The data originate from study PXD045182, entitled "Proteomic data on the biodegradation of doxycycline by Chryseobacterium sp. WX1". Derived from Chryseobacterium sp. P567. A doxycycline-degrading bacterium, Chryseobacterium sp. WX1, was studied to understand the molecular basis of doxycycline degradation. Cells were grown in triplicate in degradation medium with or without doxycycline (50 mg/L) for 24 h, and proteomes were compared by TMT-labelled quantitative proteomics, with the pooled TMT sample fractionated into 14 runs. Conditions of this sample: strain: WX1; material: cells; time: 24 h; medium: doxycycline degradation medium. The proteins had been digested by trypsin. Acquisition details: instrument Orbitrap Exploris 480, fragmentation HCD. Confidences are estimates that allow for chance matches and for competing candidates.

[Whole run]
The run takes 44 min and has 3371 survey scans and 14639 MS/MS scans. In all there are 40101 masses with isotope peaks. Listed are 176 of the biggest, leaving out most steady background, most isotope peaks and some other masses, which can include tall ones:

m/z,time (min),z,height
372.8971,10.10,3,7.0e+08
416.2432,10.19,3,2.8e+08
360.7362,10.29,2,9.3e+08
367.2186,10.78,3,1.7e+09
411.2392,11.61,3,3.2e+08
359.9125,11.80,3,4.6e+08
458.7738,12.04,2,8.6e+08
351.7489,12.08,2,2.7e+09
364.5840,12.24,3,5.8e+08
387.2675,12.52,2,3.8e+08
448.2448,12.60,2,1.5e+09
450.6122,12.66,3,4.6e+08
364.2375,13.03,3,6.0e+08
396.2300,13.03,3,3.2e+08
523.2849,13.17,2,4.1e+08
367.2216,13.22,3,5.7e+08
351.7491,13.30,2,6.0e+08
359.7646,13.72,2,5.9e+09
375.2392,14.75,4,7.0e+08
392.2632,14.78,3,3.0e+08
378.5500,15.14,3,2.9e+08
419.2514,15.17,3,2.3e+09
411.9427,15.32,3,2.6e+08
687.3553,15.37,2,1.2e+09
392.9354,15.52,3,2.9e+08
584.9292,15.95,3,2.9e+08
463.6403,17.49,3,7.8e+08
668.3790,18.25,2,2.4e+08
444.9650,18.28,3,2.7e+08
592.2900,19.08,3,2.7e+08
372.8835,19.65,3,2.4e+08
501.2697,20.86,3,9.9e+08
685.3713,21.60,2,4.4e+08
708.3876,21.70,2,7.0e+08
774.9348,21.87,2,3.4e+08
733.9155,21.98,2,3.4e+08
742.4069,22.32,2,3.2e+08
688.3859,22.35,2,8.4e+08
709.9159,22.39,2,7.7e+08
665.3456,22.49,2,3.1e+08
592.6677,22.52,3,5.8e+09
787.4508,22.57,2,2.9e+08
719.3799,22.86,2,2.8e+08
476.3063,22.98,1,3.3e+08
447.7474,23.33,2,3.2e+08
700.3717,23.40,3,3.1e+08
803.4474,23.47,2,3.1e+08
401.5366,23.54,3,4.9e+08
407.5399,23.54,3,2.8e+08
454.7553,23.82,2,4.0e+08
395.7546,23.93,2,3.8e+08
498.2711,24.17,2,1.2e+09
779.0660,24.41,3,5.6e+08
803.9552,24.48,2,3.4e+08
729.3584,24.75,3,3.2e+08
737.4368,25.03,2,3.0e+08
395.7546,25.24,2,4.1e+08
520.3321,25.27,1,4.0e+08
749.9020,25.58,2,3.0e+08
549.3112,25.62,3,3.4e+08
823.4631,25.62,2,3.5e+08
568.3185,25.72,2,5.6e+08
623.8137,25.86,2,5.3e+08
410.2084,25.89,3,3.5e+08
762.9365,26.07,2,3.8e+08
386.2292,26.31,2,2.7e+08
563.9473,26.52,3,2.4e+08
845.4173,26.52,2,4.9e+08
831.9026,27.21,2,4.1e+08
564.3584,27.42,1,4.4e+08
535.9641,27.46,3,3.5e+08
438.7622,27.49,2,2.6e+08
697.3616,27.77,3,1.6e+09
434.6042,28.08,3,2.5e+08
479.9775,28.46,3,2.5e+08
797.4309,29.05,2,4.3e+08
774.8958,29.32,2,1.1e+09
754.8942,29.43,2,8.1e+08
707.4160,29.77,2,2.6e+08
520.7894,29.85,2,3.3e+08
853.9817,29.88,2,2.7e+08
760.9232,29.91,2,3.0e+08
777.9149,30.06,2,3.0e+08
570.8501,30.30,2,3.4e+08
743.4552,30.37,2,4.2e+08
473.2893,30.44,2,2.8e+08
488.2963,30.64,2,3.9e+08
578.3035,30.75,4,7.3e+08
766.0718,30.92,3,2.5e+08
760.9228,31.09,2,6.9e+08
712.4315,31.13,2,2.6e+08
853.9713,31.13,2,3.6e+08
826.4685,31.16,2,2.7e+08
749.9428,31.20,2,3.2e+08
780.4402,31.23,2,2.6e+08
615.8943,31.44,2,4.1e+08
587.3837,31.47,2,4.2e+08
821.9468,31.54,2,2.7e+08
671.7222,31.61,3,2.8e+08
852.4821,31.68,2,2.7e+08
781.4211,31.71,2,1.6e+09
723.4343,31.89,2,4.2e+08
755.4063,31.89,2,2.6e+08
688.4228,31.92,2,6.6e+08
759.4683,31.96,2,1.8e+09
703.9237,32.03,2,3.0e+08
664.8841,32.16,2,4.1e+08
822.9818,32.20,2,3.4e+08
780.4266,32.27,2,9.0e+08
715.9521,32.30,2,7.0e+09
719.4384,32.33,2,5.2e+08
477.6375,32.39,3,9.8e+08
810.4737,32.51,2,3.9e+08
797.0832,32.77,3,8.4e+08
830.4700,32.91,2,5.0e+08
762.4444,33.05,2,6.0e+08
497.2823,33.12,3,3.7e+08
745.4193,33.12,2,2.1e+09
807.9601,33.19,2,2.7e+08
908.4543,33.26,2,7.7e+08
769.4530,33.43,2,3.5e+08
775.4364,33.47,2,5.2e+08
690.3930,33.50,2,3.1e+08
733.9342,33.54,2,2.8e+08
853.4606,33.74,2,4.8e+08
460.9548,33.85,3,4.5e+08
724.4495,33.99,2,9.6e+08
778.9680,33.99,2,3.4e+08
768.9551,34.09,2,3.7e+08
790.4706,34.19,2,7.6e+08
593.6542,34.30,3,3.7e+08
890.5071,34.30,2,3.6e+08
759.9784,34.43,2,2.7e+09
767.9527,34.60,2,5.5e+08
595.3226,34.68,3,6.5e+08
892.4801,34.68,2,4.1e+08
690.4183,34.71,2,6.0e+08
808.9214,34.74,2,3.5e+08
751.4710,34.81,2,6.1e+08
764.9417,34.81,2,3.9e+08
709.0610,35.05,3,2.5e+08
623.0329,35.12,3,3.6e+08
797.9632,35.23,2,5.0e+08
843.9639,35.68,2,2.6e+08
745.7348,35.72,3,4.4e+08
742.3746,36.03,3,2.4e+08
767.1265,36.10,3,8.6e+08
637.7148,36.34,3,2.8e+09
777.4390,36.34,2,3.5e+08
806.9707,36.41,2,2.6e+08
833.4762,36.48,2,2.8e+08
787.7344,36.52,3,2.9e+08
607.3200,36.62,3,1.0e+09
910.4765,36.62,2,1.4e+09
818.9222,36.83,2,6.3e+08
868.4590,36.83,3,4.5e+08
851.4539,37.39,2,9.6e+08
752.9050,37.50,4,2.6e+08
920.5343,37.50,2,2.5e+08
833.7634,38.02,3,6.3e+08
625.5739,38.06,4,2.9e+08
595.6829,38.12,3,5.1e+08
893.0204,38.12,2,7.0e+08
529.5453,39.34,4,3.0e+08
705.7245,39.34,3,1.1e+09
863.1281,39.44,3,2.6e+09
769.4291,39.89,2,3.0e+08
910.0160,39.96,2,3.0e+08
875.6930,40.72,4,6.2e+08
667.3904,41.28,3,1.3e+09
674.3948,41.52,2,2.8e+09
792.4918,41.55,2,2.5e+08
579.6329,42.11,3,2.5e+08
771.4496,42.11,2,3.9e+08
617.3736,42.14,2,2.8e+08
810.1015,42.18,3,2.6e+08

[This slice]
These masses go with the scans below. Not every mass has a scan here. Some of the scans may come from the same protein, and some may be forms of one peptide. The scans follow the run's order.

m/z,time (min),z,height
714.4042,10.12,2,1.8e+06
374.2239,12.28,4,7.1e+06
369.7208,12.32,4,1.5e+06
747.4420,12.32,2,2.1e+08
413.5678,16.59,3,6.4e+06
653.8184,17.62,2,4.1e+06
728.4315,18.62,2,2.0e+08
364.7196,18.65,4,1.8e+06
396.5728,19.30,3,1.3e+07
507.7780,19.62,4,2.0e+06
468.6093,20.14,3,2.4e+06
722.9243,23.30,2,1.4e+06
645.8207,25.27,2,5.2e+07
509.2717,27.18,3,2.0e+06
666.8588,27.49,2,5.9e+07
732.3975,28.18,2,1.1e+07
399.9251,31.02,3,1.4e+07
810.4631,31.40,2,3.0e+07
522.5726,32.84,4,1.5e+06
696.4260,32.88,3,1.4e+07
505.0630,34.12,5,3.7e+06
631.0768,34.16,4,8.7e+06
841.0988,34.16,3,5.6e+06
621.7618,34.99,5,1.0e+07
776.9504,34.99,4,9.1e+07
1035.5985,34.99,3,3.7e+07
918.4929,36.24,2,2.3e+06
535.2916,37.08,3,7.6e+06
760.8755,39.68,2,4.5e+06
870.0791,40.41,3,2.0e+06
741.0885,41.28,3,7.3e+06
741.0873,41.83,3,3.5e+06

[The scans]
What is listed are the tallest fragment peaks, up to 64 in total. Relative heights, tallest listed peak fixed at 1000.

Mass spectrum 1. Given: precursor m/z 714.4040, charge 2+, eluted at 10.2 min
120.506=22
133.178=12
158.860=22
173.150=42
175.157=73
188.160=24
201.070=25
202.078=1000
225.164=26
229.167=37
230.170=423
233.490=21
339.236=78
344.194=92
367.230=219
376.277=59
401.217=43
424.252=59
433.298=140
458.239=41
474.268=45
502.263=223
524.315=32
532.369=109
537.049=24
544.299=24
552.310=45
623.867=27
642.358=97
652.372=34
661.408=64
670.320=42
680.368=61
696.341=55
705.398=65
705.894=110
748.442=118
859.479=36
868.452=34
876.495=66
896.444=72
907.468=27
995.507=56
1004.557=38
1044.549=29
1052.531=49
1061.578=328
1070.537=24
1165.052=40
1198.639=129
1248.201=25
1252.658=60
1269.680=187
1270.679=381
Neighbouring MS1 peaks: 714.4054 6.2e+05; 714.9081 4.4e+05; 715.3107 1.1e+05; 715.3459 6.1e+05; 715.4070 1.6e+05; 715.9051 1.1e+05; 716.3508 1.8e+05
Fragment annotation:
376.277 → y1+
433.298 → y2+
532.369 → y3+
661.408 → y4+
748.442 → y5+
876.495 → y6+
1004.557 → y7+
1061.578 → y8+
367.230 → b1+
424.252 → b2+
552.310 → b3+
680.368 → b4+
896.444 → b6+
995.507 → b7+
1052.531 → b8+
859.479 → y6-NH3+
1044.549 → y8-NH3+
339.236 → a1+
524.315 → a3+
652.372 → a4+
868.452 → a6+
705.398 → precursor-H2O++
705.894 → precursor-NH3++
230.170 → whole tag
Top candidate: (tmt)-HGQQSEVGK(tmt)
Reliability: very strong, 99%
Alternative assignments: none found
From: DUF4280 domain-containing protein (EU348_16135, A0A411DU45, Chryseobacterium indologenes)

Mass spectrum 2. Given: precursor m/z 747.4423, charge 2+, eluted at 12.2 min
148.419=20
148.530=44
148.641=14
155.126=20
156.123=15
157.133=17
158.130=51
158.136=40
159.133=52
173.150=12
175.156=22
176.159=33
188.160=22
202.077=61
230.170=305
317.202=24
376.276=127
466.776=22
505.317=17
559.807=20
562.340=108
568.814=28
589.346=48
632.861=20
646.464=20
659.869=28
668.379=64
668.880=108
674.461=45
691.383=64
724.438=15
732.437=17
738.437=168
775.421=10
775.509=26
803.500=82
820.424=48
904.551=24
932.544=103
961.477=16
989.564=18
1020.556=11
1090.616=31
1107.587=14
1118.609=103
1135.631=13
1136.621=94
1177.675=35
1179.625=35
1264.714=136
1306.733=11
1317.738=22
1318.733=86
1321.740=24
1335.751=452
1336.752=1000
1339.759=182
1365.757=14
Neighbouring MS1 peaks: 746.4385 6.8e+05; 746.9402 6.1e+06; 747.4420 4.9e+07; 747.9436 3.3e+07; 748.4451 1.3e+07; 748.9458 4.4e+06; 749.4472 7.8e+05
Fragment annotation:
376.276 → y1+
505.317 → y2+
562.340 → y3+
691.383 → y4+
820.424 → y5+
1177.675 → y6+
589.346 → y6++
317.202 → b1+
674.461 → b2+
803.500 → b3+
932.544 → b4+
466.776 → b4++
989.564 → b5+
1118.609 → b6+
559.807 → b6++
646.464 → a2+
775.509 → a3+
904.551 → a4+
1090.616 → a6+
738.437 → precursor-H2O++
230.170 → whole tag
Top candidate: (tmt)-SK(tmt)EEGEK(tmt)
Reliability: very strong, 99%
Alternative assignments: none found
From: Small ribosomal subunit protein uS2 (rpsB, A0A411DHX8, Chryseobacterium indologenes)

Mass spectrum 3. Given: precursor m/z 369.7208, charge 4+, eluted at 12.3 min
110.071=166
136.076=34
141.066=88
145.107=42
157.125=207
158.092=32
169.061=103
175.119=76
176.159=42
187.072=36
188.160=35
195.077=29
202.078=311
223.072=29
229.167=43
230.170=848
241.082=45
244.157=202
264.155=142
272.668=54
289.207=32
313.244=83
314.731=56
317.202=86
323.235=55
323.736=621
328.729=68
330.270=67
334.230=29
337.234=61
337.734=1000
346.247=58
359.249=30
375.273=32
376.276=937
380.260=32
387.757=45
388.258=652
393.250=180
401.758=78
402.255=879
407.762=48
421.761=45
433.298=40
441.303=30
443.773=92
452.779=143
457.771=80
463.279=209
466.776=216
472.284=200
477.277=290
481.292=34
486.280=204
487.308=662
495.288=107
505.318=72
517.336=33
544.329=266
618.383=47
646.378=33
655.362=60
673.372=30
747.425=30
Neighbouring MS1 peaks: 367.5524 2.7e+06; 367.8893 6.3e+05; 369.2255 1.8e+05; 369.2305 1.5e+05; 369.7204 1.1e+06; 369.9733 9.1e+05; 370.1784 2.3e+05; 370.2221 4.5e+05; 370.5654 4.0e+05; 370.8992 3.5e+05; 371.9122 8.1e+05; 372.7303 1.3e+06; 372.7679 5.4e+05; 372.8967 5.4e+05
Against scan 2, the neutral mass is about 18.02 Da lighter. The peaks in common include that scan's b1+, b4++ and y1+. Moved by the same mass: that scan's y2+ to 487.308, y3+ to 544.329, y4+ to 673.372.
Fragment annotation:
376.276 → y1+
487.308 → y2+
244.157 → y2++
544.329 → y3+
272.668 → y3++
673.372 → y4+
317.202 → b1+
337.734 → b2++
402.255 → b3++
466.776 → b4++
495.288 → b5++
359.249 → y1-NH3+
264.155 → y3-NH3++
655.362 → y4-H2O+
328.729 → b2-H2O++
393.250 → b3-H2O++
457.771 → b4-H2O++
486.280 → b5-H2O++
289.207 → a1+
141.066 → internal-GE(-h2o)-CO
169.061 → internal-GE(-h2o)
187.072 → internal-EG
230.170 → whole tag
Top candidate: (tmt)-SK(tmt)EEGE(-h2o)K(tmt)
Reliability: moderate, 80%
Alternative assignments: another sequence or form (very weak, 20%)
From: Small ribosomal subunit protein uS2 (rpsB, A0A411DHX8, Chryseobacterium indologenes), if the peptide is right

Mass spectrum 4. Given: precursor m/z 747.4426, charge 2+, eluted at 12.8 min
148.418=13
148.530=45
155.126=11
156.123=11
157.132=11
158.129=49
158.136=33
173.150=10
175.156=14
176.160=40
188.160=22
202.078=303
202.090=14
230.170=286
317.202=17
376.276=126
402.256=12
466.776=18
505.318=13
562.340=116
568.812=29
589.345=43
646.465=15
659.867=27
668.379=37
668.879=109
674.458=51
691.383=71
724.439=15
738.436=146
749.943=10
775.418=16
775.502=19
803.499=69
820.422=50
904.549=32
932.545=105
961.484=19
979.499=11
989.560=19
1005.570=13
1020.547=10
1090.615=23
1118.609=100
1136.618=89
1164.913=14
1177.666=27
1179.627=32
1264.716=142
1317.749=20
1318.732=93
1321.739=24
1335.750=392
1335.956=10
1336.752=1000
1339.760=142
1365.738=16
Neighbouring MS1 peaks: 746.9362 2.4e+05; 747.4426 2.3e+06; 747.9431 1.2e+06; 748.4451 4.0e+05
Same precursor as scan 2. Recurring here: that scan's b5+, b6+, y1+, y2+, y3+, y4+, y5+ and y6++.
Fragment annotation:
376.276 → y1+
505.318 → y2+
562.340 → y3+
691.383 → y4+
820.422 → y5+
589.345 → y6++
317.202 → b1+
674.458 → b2+
803.499 → b3+
932.545 → b4+
466.776 → b4++
989.560 → b5+
1118.609 → b6+
646.465 → a2+
775.502 → a3+
904.549 → a4+
1090.615 → a6+
738.436 → precursor-H2O++
230.170 → whole tag
Top candidate: (tmt)-SK(tmt)EEGEK(tmt)
Reliability: very strong, 99%
Alternative assignments: none found
From: Small ribosomal subunit protein uS2 (rpsB, A0A411DHX8, Chryseobacterium indologenes)

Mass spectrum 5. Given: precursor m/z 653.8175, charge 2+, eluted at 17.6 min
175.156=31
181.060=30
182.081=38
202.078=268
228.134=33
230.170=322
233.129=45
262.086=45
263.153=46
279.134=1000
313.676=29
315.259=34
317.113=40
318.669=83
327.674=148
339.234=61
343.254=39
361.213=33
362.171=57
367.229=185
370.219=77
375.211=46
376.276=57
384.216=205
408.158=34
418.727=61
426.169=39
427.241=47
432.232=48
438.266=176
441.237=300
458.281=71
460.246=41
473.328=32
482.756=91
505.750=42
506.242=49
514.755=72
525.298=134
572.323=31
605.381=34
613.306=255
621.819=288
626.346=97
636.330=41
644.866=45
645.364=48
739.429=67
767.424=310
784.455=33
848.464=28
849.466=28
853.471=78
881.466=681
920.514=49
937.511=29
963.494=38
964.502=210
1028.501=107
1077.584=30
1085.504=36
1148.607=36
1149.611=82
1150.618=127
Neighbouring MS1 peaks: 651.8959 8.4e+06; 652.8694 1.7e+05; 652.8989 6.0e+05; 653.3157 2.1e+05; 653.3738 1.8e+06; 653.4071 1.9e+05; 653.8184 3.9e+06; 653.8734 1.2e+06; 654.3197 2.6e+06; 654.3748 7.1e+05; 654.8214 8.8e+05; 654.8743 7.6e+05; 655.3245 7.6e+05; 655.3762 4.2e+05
Fragment annotation:
182.081 → y1+
279.134 → y2+
426.169 → y3+
367.229 → b1+
438.266 → b2+
525.298 → b3+
327.674 → b4++
767.424 → b5+
384.216 → b5++
881.466 → b6+
441.237 → b6++
1028.501 → b7+
514.755 → b7++
362.171 → y3-CH4SO+
408.158 → y3-H2O+
636.330 → b4-H2O+
318.669 → b4-H2O++
375.211 → b5-H2O++
432.232 → b6-H2O++
964.502 → b7-CH4SO+
505.750 → b7-H2O++
506.242 → b7-NH3++
339.234 → a1+
739.429 → a5+
853.471 → a6+
621.819 → precursor-CH4SO++
228.134 → internal-LN
262.086 → internal-NM(ox)
230.170 → whole tag
Top candidate: (tmt)-HASELNM(ox)PY
Reliability: very strong, 99%
Alternative assignments: none found
From: Small ribosomal subunit protein uS2 (rpsB, A0A411DHX8, Chryseobacterium indologenes)

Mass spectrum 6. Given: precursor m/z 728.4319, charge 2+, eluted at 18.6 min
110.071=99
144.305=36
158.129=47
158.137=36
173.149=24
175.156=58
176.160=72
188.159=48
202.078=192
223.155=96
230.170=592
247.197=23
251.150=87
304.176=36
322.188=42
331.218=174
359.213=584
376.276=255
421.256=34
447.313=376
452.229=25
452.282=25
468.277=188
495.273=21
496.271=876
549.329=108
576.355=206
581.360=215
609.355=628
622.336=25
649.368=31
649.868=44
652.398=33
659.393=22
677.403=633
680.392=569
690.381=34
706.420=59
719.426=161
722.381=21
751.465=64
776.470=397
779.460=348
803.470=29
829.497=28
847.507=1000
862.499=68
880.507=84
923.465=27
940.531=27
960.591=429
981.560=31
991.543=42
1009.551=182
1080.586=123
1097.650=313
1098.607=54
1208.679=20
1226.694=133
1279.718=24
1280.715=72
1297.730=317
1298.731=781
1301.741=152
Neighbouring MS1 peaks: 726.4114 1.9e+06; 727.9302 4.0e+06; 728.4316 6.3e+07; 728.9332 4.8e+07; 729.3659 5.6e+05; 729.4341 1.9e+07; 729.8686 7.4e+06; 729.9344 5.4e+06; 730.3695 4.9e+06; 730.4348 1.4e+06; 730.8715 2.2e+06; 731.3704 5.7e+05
Fragment annotation:
376.276 → y1+
447.313 → y2+
576.355 → y3+
677.403 → y4+
776.470 → y5+
847.507 → y6+
960.591 → y7+
1097.650 → y8+
549.329 → y8++
359.213 → b1+
496.271 → b2+
609.355 → b3+
680.392 → b4+
779.460 → b5+
880.507 → b6+
1009.551 → b7+
1080.586 → b8+
659.393 → y4-H2O+
829.497 → y6-H2O+
862.499 → b6-H2O+
991.543 → b7-H2O+
331.218 → a1+
468.277 → a2+
581.360 → a3+
652.398 → a4+
751.465 → a5+
981.560 → a7+
719.426 → precursor-H2O++
223.155 → internal-HI-CO
251.150 → internal-HI
322.188 → internal-HIA
421.256 → internal-HIAV
110.071 → imm(H)
230.170 → whole tag
Top candidate: (tmt)-EHIAVTEAK(tmt)
Reliability: very strong, 99%
Alternative assignments: none found
From: Small ribosomal subunit protein uS2 (rpsB, A0A411DHX8, Chryseobacterium indologenes)

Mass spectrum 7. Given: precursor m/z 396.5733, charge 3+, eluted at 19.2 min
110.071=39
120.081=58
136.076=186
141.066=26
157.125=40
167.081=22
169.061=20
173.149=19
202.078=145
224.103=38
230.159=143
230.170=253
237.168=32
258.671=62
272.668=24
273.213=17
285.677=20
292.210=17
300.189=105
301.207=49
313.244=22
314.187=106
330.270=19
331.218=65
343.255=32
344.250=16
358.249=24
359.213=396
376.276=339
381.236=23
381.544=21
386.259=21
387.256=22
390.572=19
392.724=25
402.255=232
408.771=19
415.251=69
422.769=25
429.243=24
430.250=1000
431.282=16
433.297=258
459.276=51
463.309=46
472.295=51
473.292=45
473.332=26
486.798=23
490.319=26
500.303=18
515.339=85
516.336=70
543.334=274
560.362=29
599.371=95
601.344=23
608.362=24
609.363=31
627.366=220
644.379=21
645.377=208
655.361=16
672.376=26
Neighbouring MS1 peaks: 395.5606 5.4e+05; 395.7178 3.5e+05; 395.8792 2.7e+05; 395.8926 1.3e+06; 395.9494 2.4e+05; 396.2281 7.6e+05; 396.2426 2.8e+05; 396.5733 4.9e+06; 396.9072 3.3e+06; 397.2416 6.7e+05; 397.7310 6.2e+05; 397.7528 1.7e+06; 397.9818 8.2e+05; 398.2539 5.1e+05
Fragment annotation:
376.276 → y1+
433.297 → y2+
516.336 → y3+
258.671 → y3++
645.377 → y4+
415.251 → y6++
359.213 → b1+
430.250 → b2+
543.334 → b3+
672.376 → b4+
627.366 → y4-H2O+
314.187 → y4-H2O++
331.218 → a1+
402.255 → a2+
515.339 → a3+
644.379 → a4+
390.572 → precursor-H2O+++
141.066 → internal-T(-h2o)G
230.170 → whole tag
Top candidate: (tmt)-EALET(-h2o)GK(tmt)
Reliability: strong, 90%
Alternative assignments: none found
From: Aspartate ammonia-lyase (aspA, A0A411DQZ0, Chryseobacterium indologenes)

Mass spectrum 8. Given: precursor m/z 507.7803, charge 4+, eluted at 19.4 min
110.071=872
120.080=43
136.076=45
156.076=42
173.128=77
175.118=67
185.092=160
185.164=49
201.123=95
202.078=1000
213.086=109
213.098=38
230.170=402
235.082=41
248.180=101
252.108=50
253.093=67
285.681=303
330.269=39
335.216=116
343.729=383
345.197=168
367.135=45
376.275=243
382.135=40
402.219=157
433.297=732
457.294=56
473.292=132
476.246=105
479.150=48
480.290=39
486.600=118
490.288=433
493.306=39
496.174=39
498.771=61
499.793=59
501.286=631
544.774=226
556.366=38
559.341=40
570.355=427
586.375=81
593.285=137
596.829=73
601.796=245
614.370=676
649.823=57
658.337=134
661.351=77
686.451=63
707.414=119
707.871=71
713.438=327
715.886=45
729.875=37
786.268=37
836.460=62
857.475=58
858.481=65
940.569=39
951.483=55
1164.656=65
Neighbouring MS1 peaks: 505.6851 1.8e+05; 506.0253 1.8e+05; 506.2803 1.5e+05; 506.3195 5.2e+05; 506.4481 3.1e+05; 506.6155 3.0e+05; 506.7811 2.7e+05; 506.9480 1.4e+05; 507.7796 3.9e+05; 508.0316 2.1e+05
Fragment annotation:
376.275 → y1+
433.297 → y2+
570.355 → y3+
285.681 → y3++
707.414 → y4+
836.460 → y5+
951.483 → y6+
476.246 → y6++
544.774 → y7++
601.796 → y8++
658.337 → y9++
707.871 → y10++
345.197 → b1+
402.219 → b2+
501.286 → b3+
614.370 → b4+
713.438 → b5+
940.569 → b7+
596.829 → b9++
661.351 → b10++
729.875 → b11++
593.285 → y8-NH3++
649.823 → y9-NH3++
473.292 → a3+
586.375 → a4+
252.108 → internal-NH
253.093 → internal-HD
367.135 → internal-NHD
382.135 → internal-HDE
496.174 → internal-NHDE
110.071 → imm(H)
230.170 → whole tag
Top candidate: (tmt)-DGVLVINHDEHHGK(tmt)
Reliability: very strong, 99%
Alternative assignments: none found
From: Glycerophosphodiester phosphodiesterase (EU348_17105, A0A411DR12, Chryseobacterium indologenes)

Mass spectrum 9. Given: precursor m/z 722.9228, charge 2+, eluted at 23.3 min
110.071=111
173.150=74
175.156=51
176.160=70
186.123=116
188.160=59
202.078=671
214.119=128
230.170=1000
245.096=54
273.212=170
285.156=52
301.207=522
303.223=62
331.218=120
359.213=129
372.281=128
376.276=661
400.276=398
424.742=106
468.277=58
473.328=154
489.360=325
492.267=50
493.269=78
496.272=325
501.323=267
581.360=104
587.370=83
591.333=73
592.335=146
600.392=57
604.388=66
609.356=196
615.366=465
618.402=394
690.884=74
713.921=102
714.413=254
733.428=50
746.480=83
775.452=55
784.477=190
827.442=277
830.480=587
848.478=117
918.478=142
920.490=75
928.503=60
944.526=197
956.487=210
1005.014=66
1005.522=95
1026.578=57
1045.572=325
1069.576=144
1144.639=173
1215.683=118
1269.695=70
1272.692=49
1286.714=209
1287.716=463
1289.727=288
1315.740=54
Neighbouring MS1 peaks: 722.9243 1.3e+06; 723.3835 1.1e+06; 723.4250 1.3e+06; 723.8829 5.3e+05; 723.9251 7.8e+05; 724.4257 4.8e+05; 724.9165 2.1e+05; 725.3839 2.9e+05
Fragment annotation:
376.276 → y1+
489.360 → y2+
618.402 → y3+
733.428 → y4+
830.480 → y5+
944.526 → y6+
1045.572 → y7+
1144.639 → y8+
301.207 → b1+
400.276 → b2+
501.323 → b3+
615.366 → b4+
827.442 → b6+
956.487 → b7+
1069.576 → b8+
600.392 → y3-H2O+
273.212 → a1+
372.281 → a2+
473.328 → a3+
587.370 → a4+
713.921 → precursor-H2O++
714.413 → precursor-NH3++
230.170 → whole tag
Top candidate: (tmt)-AVTNPDEIK(tmt)
Reliability: very strong, 99%
Alternative assignments: none found
From: Malonyl CoA-acyl carrier protein transacylase (fabD, A0A411DR06, Chryseobacterium indologenes)

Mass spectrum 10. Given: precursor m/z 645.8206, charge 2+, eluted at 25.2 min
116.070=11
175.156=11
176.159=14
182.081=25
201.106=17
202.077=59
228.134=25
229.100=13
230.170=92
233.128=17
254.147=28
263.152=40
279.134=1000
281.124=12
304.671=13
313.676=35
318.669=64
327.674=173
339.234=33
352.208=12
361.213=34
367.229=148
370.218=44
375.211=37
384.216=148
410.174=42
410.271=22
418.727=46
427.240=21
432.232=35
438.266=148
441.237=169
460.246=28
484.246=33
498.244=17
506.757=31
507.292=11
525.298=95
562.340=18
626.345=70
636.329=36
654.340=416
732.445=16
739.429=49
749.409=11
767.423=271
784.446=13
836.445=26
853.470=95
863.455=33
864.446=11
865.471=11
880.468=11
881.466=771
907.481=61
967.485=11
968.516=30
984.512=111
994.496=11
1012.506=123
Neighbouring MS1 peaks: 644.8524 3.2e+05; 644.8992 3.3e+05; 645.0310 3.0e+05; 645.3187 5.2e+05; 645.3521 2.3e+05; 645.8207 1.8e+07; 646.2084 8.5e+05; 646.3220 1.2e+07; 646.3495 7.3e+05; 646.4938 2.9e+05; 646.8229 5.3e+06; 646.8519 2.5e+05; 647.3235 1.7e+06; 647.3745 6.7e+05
Relative to scan 5, this peptide measures about 15.99 Da lighter. Shared peaks include scan 5's b3+, b4++, b5+, b5++, b6+, b6++, y1+ and y2+. Moved by the same mass, divided by the ion's charge: scan 5's b7+ to 1012.506, b7++ to 506.757, y3+ to 410.174.
Fragment annotation:
182.081 → y1+
279.134 → y2+
410.174 → y3+
367.229 → b1+
438.266 → b2+
525.298 → b3+
654.340 → b4+
327.674 → b4++
767.423 → b5+
384.216 → b5++
881.466 → b6+
441.237 → b6++
1012.506 → b7+
506.757 → b7++
507.292 → b3-H2O+
636.329 → b4-H2O+
318.669 → b4-H2O++
749.409 → b5-H2O+
375.211 → b5-H2O++
863.455 → b6-H2O+
864.446 → b6-NH3+
432.232 → b6-H2O++
994.496 → b7-H2O+
498.244 → b7-NH3++
339.234 → a1+
410.271 → a2+
626.345 → a4+
739.429 → a5+
853.470 → a6+
984.512 → a7+
201.106 → internal-MP-CO
228.134 → internal-LN
229.100 → internal-MP
230.170 → whole tag
Top candidate: (tmt)-HASELNMPY
Reliability: very strong, 99%
Alternative assignments: none found
From: Small ribosomal subunit protein uS2 (rpsB, A0A411DHX8, Chryseobacterium indologenes)

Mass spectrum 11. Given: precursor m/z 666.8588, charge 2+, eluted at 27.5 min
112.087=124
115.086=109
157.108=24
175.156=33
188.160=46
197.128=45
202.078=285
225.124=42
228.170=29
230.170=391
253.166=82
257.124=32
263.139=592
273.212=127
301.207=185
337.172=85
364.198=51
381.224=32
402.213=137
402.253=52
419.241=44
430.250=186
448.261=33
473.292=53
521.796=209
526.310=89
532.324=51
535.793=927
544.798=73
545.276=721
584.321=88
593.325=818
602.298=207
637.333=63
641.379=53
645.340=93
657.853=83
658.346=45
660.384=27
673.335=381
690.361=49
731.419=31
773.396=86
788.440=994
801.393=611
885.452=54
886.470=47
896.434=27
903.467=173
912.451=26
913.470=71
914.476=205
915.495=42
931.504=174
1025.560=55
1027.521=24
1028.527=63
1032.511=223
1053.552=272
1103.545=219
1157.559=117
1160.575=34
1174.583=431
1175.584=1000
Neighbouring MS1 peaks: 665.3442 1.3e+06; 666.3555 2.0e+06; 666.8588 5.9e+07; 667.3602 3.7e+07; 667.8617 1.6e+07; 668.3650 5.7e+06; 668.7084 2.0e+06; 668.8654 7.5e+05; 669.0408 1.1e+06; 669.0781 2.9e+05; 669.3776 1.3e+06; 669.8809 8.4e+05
Fragment annotation:
263.139 → y2+
419.241 → y3+
532.324 → y4+
660.384 → y5+
731.419 → y6+
788.440 → y7+
903.467 → y8+
1032.511 → y9+
301.207 → b1+
430.250 → b2+
545.276 → b3+
602.298 → b4+
673.335 → b5+
801.393 → b6+
914.476 → b7+
535.793 → b8++
584.321 → b9++
402.213 → y3-NH3+
885.452 → y8-H2O+
1053.552 → b8-NH3+
273.212 → a1+
402.253 → a2+
645.340 → a5+
773.396 → a6+
657.853 → precursor-H2O++
658.346 → precursor-NH3++
257.124 → internal-GAQ
112.087 → imm(R-NH3)
230.170 → whole tag
Top candidate: (tmt)-AEDGAQLRPF
Reliability: very strong, 99%
Alternative assignments: none found
From: NAD-dependent protein deacylase (cobB, A0AAD0YXS5, Chryseobacterium indologenes)

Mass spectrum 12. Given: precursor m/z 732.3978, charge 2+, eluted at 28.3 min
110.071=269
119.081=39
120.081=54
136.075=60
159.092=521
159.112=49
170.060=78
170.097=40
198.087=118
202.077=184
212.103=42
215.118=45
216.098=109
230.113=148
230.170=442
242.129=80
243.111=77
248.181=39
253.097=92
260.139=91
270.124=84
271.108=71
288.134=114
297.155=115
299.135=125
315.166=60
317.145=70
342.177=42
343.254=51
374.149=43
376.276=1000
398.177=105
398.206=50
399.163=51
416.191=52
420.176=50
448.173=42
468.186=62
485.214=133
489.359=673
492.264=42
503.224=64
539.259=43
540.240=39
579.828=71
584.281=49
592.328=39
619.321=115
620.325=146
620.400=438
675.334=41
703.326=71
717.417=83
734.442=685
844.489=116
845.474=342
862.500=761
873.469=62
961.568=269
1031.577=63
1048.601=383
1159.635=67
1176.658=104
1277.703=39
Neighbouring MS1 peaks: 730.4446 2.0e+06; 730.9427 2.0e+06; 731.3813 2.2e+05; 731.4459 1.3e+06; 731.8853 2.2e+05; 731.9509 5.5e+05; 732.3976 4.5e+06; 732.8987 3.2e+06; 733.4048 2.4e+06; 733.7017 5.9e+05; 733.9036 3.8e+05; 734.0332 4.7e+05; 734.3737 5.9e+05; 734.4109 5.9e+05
Fragment annotation:
376.276 → y1+
489.359 → y2+
620.400 → y3+
734.442 → y4+
862.500 → y5+
961.568 → y6+
1048.601 → y7+
1176.658 → y8+
1277.703 → y9+
288.134 → b2+
416.191 → b3+
503.224 → b4+
717.417 → y4-NH3+
845.474 → y5-NH3+
1031.577 → y7-NH3+
1159.635 → y8-NH3+
579.828 → y8-H2O++
270.124 → b2-H2O+
399.163 → b3-NH3+
485.214 → b4-H2O+
584.281 → b5-H2O+
260.139 → a2+
198.087 → internal-QS-H2O
212.103 → internal-TQ-H2O
216.098 → internal-QS
230.113 → internal-TQ
243.111 → internal-QN
297.155 → internal-QSV-H2O
299.135 → internal-TQS-H2O
315.166 → internal-QSV
317.145 → internal-TQS
342.177 → internal-VQN
374.149 → internal-QNM
159.092 → imm(W)
230.170 → whole tag
Top candidate: WTQSVQNMIK(tmt)
Reliability: very strong, 99%
Alternative assignments: none found
From: Malonyl CoA-acyl carrier protein transacylase (fabD, A0A411DR06, Chryseobacterium indologenes)

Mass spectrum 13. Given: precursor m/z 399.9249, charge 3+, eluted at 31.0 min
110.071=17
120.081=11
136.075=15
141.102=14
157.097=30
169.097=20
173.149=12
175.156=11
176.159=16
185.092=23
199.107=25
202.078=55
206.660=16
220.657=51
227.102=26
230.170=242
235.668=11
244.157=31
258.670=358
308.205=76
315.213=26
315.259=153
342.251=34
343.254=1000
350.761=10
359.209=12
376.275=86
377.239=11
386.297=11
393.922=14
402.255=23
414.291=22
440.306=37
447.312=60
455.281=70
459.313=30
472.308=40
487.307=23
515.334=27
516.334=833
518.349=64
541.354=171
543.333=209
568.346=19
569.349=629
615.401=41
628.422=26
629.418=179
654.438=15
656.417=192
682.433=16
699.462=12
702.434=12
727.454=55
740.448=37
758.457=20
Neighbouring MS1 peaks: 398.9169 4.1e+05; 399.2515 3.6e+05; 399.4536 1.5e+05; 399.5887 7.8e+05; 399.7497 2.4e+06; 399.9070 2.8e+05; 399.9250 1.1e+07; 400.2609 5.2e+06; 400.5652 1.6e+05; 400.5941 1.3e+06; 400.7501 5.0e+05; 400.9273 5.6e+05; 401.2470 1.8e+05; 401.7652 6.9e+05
Fragment annotation:
376.275 → y1+
459.313 → y2+
516.334 → y3+
258.670 → y3++
629.418 → y4+
315.213 → y4++
758.457 → y5+
343.254 → b1+
440.306 → b2+
569.349 → b3+
682.433 → b4+
740.448 → y5-H2O+
315.259 → a1+
541.354 → a3+
654.438 → a4+
393.922 → precursor-H2O+++
199.107 → internal-PE-CO
227.102 → internal-PE
230.170 → whole tag
Top candidate: (tmt)-IPELGT(-h2o)K(tmt)
Reliability: strong, 90%
Alternative assignments: none found
From: Pseudouridine synthase (rluF, A0AAD0YZJ3, Chryseobacterium indologenes)

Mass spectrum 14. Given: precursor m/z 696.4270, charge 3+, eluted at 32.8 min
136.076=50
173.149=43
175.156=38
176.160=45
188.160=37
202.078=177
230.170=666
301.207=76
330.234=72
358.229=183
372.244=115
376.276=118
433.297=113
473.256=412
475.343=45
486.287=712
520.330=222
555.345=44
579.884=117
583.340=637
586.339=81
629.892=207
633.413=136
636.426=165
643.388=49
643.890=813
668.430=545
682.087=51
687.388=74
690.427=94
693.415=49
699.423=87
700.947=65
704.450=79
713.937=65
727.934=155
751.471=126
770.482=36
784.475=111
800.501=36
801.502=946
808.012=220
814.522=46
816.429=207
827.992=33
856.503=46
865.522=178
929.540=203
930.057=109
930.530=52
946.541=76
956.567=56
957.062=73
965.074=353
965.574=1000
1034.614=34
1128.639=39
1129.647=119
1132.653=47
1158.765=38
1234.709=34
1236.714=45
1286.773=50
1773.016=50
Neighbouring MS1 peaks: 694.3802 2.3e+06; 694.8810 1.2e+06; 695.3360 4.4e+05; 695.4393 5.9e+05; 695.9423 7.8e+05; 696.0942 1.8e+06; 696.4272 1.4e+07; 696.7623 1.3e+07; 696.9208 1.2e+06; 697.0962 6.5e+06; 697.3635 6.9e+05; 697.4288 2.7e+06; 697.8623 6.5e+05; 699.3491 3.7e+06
Fragment annotation:
376.276 → y1+
433.297 → y2+
520.330 → y3+
633.413 → y4+
704.450 → y5+
801.502 → y6+
1158.765 → y7+
579.884 → y7++
636.426 → y8++
700.947 → y9++
751.471 → y10++
808.012 → y11++
865.522 → y12++
358.229 → b1+
473.256 → b2+
586.339 → b3+
687.388 → b4+
816.429 → b5+
1286.773 → b7+
643.890 → b7++
727.934 → b9++
784.475 → b10++
827.992 → b11++
856.503 → b12++
330.234 → a1+
690.427 → precursor-H2O+++
230.170 → whole tag
Top candidate: (tmt)-QDITELK(tmt)PALSGK(tmt)
Reliability: very strong, 99%
Alternative assignments: none found
From: GLPGLI family protein (EU348_15355, A0A411DQ41, Chryseobacterium indologenes)

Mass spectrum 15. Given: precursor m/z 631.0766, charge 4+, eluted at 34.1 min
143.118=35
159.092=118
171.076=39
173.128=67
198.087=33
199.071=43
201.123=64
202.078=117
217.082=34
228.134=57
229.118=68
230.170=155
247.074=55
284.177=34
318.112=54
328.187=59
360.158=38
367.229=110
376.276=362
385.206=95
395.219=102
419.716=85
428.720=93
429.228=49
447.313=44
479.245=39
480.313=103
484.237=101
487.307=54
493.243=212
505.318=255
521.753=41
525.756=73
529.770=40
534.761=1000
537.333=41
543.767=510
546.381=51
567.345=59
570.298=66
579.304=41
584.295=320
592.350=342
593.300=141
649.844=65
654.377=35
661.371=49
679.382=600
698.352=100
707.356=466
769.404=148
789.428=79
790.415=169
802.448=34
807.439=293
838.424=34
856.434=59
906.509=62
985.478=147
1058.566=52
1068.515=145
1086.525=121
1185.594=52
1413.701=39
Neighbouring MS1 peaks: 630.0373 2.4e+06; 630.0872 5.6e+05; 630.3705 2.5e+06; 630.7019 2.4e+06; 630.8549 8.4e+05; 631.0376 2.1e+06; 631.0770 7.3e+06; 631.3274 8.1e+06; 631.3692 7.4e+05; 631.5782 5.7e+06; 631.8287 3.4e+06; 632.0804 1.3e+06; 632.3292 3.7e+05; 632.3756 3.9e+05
Fragment annotation:
376.276 → y1+
505.318 → y2+
592.350 → y3+
679.382 → y4+
807.439 → y5+
906.509 → y6+
367.229 → b1+
480.313 → b2+
567.345 → b3+
284.177 → b3++
654.377 → b4+
769.404 → b5+
385.206 → b5++
856.434 → b6+
428.720 → b6++
985.478 → b7+
493.243 → b7++
1086.525 → b8+
543.767 → b8++
1185.594 → b9+
593.300 → b9++
649.844 → b10++
1413.701 → b11+
707.356 → b11++
487.307 → y2-H2O+
661.371 → y4-H2O+
789.428 → y5-H2O+
790.415 → y5-NH3+
395.219 → y5-H2O++
838.424 → b6-H2O+
419.716 → b6-H2O++
484.237 → b7-H2O++
1068.515 → b8-H2O+
534.761 → b8-H2O++
584.295 → b9-H2O++
698.352 → b11-H2O++
173.128 → internal-IS-CO
199.071 → internal-SE-H2O
201.123 → internal-IS
217.082 → internal-SE
228.134 → internal-VQ
229.118 → internal-LD
247.074 → internal-DM
318.112 → internal-DMA
328.187 → internal-VLD
360.158 → internal-LDM
230.170 → whole tag
Top candidate: (tmt)-HISSDSETVLDMAVQSSEK(tmt)
Reliability: very strong, 99%
Alternative assignments: none found
From: Ketoacyl-ACP synthase III (EU348_17395, A0A411DR63, Chryseobacterium indologenes)

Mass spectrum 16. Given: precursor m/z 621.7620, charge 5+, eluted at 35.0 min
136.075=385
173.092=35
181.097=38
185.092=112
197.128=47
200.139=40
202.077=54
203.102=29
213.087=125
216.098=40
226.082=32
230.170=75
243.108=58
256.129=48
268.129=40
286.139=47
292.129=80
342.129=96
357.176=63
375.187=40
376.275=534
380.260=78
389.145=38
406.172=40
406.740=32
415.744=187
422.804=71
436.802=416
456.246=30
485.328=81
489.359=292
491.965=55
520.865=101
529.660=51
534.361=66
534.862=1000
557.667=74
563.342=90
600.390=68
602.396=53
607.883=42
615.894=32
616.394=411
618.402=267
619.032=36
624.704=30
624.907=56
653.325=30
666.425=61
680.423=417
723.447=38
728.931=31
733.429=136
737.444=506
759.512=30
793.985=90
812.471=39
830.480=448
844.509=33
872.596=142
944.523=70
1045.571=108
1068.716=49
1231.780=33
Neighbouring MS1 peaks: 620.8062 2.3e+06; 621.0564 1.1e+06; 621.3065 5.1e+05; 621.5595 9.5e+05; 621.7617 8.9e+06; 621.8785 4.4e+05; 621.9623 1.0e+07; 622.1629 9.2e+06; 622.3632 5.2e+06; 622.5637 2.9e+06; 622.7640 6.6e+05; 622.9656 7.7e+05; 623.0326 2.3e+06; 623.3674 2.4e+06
Compared with scan 9, the neutral mass is about 1659.94 Da heavier. Shared peaks include that scan's y1+, y2+, y3+, y4+, y5+, y6+ and y7+.
Fragment annotation:
376.275 → y1+
489.359 → y2+
618.402 → y3+
733.429 → y4+
830.480 → y5+
415.744 → y5++
944.523 → y6+
1045.571 → y7+
759.512 → b3+
380.260 → b3++
872.596 → b4+
436.802 → b4++
485.328 → b5++
1068.716 → b6+
534.862 → b6++
1231.780 → b7+
616.394 → b7++
680.423 → b8++
737.444 → b9++
793.985 → b10++
844.509 → b11++
600.390 → y3-H2O+
812.471 → y5-H2O+
406.740 → y5-H2O++
607.883 → b7-NH3++
728.931 → b9-NH3++
173.092 → internal-AT
185.092 → internal-PD-CO
197.128 → internal-PV
203.102 → internal-TT
213.087 → internal-PD
216.098 → internal-TN
243.108 → internal-QN
292.129 → internal-YQ
342.129 → internal-PDE
375.187 → internal-TTTA
406.172 → internal-YQN
136.075 → imm(Y)
230.170 → whole tag
Top candidate: (tmt)-K(tmt)ATIPVYQNITTTAVTNPDEIK(tmt)
Reliability: very strong, 99%
Alternative assignments: none found
From: Malonyl CoA-acyl carrier protein transacylase (fabD, A0A411DR06, Chryseobacterium indologenes)

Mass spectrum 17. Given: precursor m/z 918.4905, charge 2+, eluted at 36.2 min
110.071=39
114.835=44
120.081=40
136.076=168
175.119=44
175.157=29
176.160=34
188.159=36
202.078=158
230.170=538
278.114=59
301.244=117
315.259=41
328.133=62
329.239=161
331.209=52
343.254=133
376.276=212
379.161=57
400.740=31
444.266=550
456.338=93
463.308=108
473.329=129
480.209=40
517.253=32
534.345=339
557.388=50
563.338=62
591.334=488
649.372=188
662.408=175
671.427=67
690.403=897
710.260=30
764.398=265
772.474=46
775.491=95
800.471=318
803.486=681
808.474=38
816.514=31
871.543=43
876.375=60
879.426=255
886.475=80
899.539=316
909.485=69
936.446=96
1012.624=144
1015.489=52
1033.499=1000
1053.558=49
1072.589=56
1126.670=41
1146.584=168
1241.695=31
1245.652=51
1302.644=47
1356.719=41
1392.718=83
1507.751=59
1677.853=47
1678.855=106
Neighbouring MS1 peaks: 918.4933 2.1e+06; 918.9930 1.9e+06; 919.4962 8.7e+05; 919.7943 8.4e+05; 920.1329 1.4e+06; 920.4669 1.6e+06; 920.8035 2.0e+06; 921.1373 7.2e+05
Fragment annotation:
376.276 → y1+
463.308 → y2+
534.345 → y3+
649.372 → y4+
764.398 → y5+
879.426 → y6+
936.446 → y7+
1033.499 → y8+
517.253 → y8++
1146.584 → y9+
1245.652 → y10+
1392.718 → y11+
1507.751 → y12+
329.239 → b1+
444.266 → b2+
591.334 → b3+
690.403 → b4+
803.486 → b5+
1072.589 → b8+
1302.644 → b10+
1015.489 → y8-H2O+
301.244 → a1+
563.338 → a3+
662.408 → a4+
775.491 → a5+
909.485 → precursor-H2O++
120.081 → imm(F)
230.170 → whole tag
Top candidate: (tmt)-VDFVIPGN(deam)DDASK(tmt)
Reliability: very strong, 99%
Alternative assignments: none found
From: Small ribosomal subunit protein uS2 (rpsB, A0A411DHX8, Chryseobacterium indologenes)

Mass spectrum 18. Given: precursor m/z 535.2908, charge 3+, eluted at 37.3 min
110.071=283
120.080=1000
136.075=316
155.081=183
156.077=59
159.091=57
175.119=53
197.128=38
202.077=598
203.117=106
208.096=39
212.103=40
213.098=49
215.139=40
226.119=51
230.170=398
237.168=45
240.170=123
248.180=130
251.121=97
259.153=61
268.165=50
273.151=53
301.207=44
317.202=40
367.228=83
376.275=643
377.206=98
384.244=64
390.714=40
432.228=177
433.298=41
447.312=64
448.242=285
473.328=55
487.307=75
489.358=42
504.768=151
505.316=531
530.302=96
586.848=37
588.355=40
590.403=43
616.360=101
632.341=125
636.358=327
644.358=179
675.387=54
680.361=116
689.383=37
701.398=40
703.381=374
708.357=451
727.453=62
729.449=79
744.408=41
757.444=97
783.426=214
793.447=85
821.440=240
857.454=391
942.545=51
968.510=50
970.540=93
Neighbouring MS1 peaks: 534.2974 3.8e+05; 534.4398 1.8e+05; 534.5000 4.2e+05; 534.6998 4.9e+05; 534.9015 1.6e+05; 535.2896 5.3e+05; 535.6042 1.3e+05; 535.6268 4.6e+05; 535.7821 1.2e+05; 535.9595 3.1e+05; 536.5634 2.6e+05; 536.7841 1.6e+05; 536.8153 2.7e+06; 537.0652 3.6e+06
Fragment annotation:
376.275 → y1+
505.316 → y2+
636.358 → y3+
783.426 → y4+
377.206 → b1+
448.242 → b2+
708.357 → b4+
821.440 → b5+
968.510 → b6+
487.307 → y2-H2O+
384.244 → b2-CH4SO+
644.358 → b4-CH4SO+
757.444 → b5-CH4SO+
680.361 → a4+
793.447 → a5+
120.080 → imm(F)
136.075 → imm(Y)
230.170 → whole tag
Top candidate: (tmt)-M(ox)APYIFMEK(tmt)
Reliability: very strong, 99%
Alternative assignments: none found
From: Small ribosomal subunit protein uS2 (rpsB, A0A411DHX8, Chryseobacterium indologenes)

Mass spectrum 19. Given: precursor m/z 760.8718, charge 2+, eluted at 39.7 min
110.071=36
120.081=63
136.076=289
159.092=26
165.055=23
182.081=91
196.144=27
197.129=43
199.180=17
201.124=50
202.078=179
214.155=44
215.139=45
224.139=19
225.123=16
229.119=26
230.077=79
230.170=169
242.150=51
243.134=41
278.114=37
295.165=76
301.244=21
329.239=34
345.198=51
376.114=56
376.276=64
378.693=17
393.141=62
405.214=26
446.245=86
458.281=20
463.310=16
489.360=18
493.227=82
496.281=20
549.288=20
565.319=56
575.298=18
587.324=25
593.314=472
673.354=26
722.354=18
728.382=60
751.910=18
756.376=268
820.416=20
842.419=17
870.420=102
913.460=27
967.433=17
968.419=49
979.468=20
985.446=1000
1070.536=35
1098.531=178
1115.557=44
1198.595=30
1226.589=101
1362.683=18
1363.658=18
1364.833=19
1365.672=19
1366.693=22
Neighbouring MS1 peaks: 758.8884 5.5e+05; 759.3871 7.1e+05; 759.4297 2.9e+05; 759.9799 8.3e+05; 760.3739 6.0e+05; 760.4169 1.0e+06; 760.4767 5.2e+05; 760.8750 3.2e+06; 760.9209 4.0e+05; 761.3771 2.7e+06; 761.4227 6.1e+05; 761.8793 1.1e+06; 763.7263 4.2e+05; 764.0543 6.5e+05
Fragment annotation:
182.081 → y1+
295.165 → y2+
345.198 → b1+
446.245 → b2+
593.314 → b3+
756.376 → b4+
870.420 → b5+
985.446 → b6+
1098.531 → b7+
1226.589 → b8+
405.214 → y3-H2O+
575.298 → b3-H2O+
967.433 → b6-H2O+
968.419 → b6-NH3+
565.319 → a3+
728.382 → a4+
842.419 → a5+
1070.536 → a7+
1198.595 → a8+
201.124 → internal-DL-CO
214.155 → internal-LQ-CO
229.119 → internal-DL
230.077 → internal-ND
242.150 → internal-LQ
278.114 → internal-YN
393.141 → internal-YND
120.081 → imm(F)
136.076 → imm(Y)
230.170 → whole tag
Top candidate: (tmt)-DTFYNDLQIY
Reliability: strong, 90%
Alternative assignments: none found
From: Thioredoxin family protein (EU348_06585, A0A411DKH4, Chryseobacterium indologenes)

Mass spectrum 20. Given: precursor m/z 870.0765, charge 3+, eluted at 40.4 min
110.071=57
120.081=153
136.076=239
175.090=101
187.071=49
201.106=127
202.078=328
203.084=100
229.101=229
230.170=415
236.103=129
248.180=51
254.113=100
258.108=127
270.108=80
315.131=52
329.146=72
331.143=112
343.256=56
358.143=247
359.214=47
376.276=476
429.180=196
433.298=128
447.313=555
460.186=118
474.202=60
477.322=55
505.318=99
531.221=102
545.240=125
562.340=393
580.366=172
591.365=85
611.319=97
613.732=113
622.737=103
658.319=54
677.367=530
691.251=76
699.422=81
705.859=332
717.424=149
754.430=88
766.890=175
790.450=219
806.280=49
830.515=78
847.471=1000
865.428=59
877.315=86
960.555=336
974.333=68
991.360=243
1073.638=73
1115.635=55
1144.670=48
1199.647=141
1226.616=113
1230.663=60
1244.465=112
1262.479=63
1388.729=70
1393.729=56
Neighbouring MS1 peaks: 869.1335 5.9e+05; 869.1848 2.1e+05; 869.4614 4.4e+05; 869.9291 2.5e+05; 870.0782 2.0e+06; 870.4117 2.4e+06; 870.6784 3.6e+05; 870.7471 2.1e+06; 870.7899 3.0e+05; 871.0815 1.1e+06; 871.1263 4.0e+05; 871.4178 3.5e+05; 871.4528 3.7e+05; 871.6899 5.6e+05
Fragment annotation:
376.276 → y1+
447.313 → y2+
562.340 → y3+
677.367 → y4+
790.450 → y5+
847.471 → y6+
960.555 → y7+
1073.638 → y8+
1144.670 → y9+
203.084 → b2+
331.143 → b3+
460.186 → b4+
531.221 → b5+
691.251 → b6+
806.280 → b7+
877.315 → b8+
991.360 → b9+
1262.479 → b12+
974.333 → b9-NH3+
1244.465 → b12-H2O+
175.090 → a2+
187.071 → internal-DA
258.108 → internal-QE
329.146 → internal-QEA
474.202 → internal-PSSMA
545.240 → internal-PSSMAA
230.170 → whole tag
Top candidate: AMQEAC(cam)DANPSSMAAILGLDDAK(tmt)
Reliability: very strong, 99%
Alternative assignments: none found
From: Malonyl CoA-acyl carrier protein transacylase (fabD, A0A411DR06, Chryseobacterium indologenes)

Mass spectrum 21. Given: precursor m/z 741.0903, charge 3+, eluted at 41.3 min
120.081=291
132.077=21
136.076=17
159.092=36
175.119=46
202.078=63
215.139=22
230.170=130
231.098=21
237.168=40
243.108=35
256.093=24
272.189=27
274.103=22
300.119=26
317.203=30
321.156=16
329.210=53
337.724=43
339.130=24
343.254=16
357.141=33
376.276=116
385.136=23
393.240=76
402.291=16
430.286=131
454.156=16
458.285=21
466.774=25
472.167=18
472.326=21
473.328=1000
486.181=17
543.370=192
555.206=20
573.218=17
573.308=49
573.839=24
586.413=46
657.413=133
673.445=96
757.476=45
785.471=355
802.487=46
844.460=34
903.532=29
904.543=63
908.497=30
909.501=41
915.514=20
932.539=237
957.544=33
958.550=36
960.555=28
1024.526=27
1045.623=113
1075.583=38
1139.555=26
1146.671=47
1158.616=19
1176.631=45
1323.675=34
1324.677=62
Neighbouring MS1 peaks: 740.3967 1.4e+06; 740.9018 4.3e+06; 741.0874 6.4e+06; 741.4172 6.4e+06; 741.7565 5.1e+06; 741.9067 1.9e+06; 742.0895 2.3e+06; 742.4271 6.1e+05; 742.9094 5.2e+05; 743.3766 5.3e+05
Fragment annotation:
376.276 → y1+
473.328 → y2+
237.168 → y2++
586.413 → y3+
673.445 → y4+
802.487 → y5+
903.532 → y6+
960.555 → y7+
1075.583 → y8+
1176.631 → y9+
317.203 → b1+
430.286 → b2+
543.370 → b3+
657.413 → b4+
785.471 → b5+
932.539 → b6+
1045.623 → b7+
1146.671 → b8+
1158.616 → y9-H2O+
915.514 → b6-NH3+
402.291 → a2+
757.476 → a5+
904.543 → a6+
215.139 → internal-LT
231.098 → internal-TE
243.108 → internal-NQ
256.093 → internal-TN(deam)G-H2O
274.103 → internal-TN(deam)G
120.081 → imm(F)
230.170 → whole tag
Top candidate: (tmt)-SLINQFLTN(deam)GTESIPK(tmt)
Reliability: very strong, 98%
Alternative assignments: none found
From: Thioredoxin family protein (EU348_06585, A0A411DKH4, Chryseobacterium indologenes)

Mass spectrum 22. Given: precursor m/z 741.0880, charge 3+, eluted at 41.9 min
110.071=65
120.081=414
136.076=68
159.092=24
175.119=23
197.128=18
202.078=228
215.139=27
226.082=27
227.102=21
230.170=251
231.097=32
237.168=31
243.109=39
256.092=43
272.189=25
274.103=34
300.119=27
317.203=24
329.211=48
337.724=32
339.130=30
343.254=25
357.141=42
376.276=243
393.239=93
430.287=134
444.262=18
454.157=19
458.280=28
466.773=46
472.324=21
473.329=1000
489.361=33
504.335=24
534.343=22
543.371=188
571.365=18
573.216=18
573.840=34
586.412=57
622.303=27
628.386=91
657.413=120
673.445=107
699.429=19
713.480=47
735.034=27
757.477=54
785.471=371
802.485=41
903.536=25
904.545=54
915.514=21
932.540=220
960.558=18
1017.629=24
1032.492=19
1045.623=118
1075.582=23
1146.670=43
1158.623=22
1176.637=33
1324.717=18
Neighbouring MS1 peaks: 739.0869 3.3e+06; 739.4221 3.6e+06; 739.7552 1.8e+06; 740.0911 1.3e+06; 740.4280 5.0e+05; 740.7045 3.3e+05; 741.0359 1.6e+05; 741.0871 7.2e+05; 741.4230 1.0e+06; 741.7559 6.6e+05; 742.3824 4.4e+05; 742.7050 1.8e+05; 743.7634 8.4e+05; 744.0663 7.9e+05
Same precursor as scan 21. The peaks in common include that scan's y2++, y3+, y4+, y5+, y6+, y7+, y8+ and y9+.
Fragment annotation:
376.276 → y1+
473.329 → y2+
237.168 → y2++
586.412 → y3+
673.445 → y4+
802.485 → y5+
903.536 → y6+
960.558 → y7+
1075.582 → y8+
1176.637 → y9+
317.203 → b1+
430.287 → b2+
543.371 → b3+
657.413 → b4+
785.471 → b5+
932.540 → b6+
1045.623 → b7+
1146.670 → b8+
1158.623 → y9-H2O+
915.514 → b6-NH3+
757.477 → a5+
904.545 → a6+
1017.629 → a7+
197.128 → internal-LT-H2O
215.139 → internal-LT
231.097 → internal-TE
243.109 → internal-NQ
256.092 → internal-TN(deam)G-H2O
274.103 → internal-TN(deam)G
120.081 → imm(F)
230.170 → whole tag
Top candidate: (tmt)-SLINQFLTN(deam)GTESIPK(tmt)
Reliability: strong, 90%
Alternative assignments: none found
From: Thioredoxin family protein (EU348_06585, A0A411DKH4, Chryseobacterium indologenes)

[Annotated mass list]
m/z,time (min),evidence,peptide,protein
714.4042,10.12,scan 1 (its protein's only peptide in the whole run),(tmt)-HGQQSEVGK(tmt),DUF4280 domain-containing protein (A0A411DU45) (rests on one peptide)
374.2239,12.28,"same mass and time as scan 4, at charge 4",(tmt)-SK(tmt)EEGEK(tmt),rpsB
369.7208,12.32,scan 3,(tmt)-SK(tmt)EEGE(-h2o)K(tmt) (uncertain),"rpsB, if the peptide is right"
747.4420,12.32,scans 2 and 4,(tmt)-SK(tmt)EEGEK(tmt),rpsB
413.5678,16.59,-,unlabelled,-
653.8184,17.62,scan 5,(tmt)-HASELNM(ox)PY,rpsB
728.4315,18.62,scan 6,(tmt)-EHIAVTEAK(tmt),rpsB
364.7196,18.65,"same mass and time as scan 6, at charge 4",(tmt)-EHIAVTEAK(tmt),rpsB
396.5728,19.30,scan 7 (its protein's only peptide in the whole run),(tmt)-EALET(-h2o)GK(tmt),aspA (rests on one peptide)
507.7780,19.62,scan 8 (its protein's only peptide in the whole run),(tmt)-DGVLVINHDEHHGK(tmt),Glycerophosphodiester phosphodiesterase (A0A411DR12) (rests on one peptide)
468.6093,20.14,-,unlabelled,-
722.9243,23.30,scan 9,(tmt)-AVTNPDEIK(tmt),fabD
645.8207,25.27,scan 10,(tmt)-HASELNMPY,rpsB
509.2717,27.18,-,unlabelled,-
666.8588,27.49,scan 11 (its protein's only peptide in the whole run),(tmt)-AEDGAQLRPF,cobB (rests on one peptide)
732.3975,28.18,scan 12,WTQSVQNMIK(tmt),fabD
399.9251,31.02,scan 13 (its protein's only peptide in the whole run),(tmt)-IPELGT(-h2o)K(tmt),rluF (rests on one peptide)
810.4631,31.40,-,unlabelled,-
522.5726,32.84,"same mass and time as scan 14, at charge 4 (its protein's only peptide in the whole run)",(tmt)-QDITELK(tmt)PALSGK(tmt),GLPGLI family protein (A0A411DQ41) (rests on one peptide)
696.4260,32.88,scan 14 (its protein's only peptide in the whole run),(tmt)-QDITELK(tmt)PALSGK(tmt),GLPGLI family protein (A0A411DQ41) (rests on one peptide)
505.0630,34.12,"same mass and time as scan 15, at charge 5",(tmt)-HISSDSETVLDMAVQSSEK(tmt),Ketoacyl-ACP synthase III (A0A411DR63)
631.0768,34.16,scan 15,(tmt)-HISSDSETVLDMAVQSSEK(tmt),Ketoacyl-ACP synthase III (A0A411DR63)
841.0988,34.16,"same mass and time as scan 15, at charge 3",(tmt)-HISSDSETVLDMAVQSSEK(tmt),Ketoacyl-ACP synthase III (A0A411DR63)
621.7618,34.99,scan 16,(tmt)-K(tmt)ATIPVYQNITTTAVTNPDEIK(tmt),fabD
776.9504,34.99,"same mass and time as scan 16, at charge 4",(tmt)-K(tmt)ATIPVYQNITTTAVTNPDEIK(tmt),fabD
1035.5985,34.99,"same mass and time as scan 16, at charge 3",(tmt)-K(tmt)ATIPVYQNITTTAVTNPDEIK(tmt),fabD
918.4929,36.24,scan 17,(tmt)-VDFVIPGN(deam)DDASK(tmt),rpsB
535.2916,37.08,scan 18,(tmt)-M(ox)APYIFMEK(tmt),rpsB
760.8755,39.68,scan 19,(tmt)-DTFYNDLQIY,Thioredoxin family protein (A0A411DKH4)
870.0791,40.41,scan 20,AMQEAC(cam)DANPSSMAAILGLDDAK(tmt),fabD
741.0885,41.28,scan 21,(tmt)-SLINQFLTN(deam)GTESIPK(tmt),Thioredoxin family protein (A0A411DKH4)
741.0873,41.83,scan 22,(tmt)-SLINQFLTN(deam)GTESIPK(tmt),Thioredoxin family protein (A0A411DKH4)

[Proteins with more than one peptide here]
- Scans 2, 4, 5, 6, 10, 17 and 18: 5 peptides of Small ribosomal subunit protein uS2 (rpsB, A0A411DHX8, Chryseobacterium indologenes). These scans cover residues 27-35, 83-91, 169-177, 196-208 and 235-241 of its 253 residues. Scan 3 may belong here too.
- Scans 9, 12, 16 and 20: 4 peptides of Malonyl CoA-acyl carrier protein transacylase (fabD, A0A411DR06, Chryseobacterium indologenes). These scans cover residues 115-137, 216-237 and 250-259 of its 291 residues.
- Scans 19, 21 and 22: 2 peptides of Thioredoxin family protein (EU348_06585, A0A411DKH4, Chryseobacterium indologenes). These scans cover residues 108-123 and 161-170 of its 187 residues.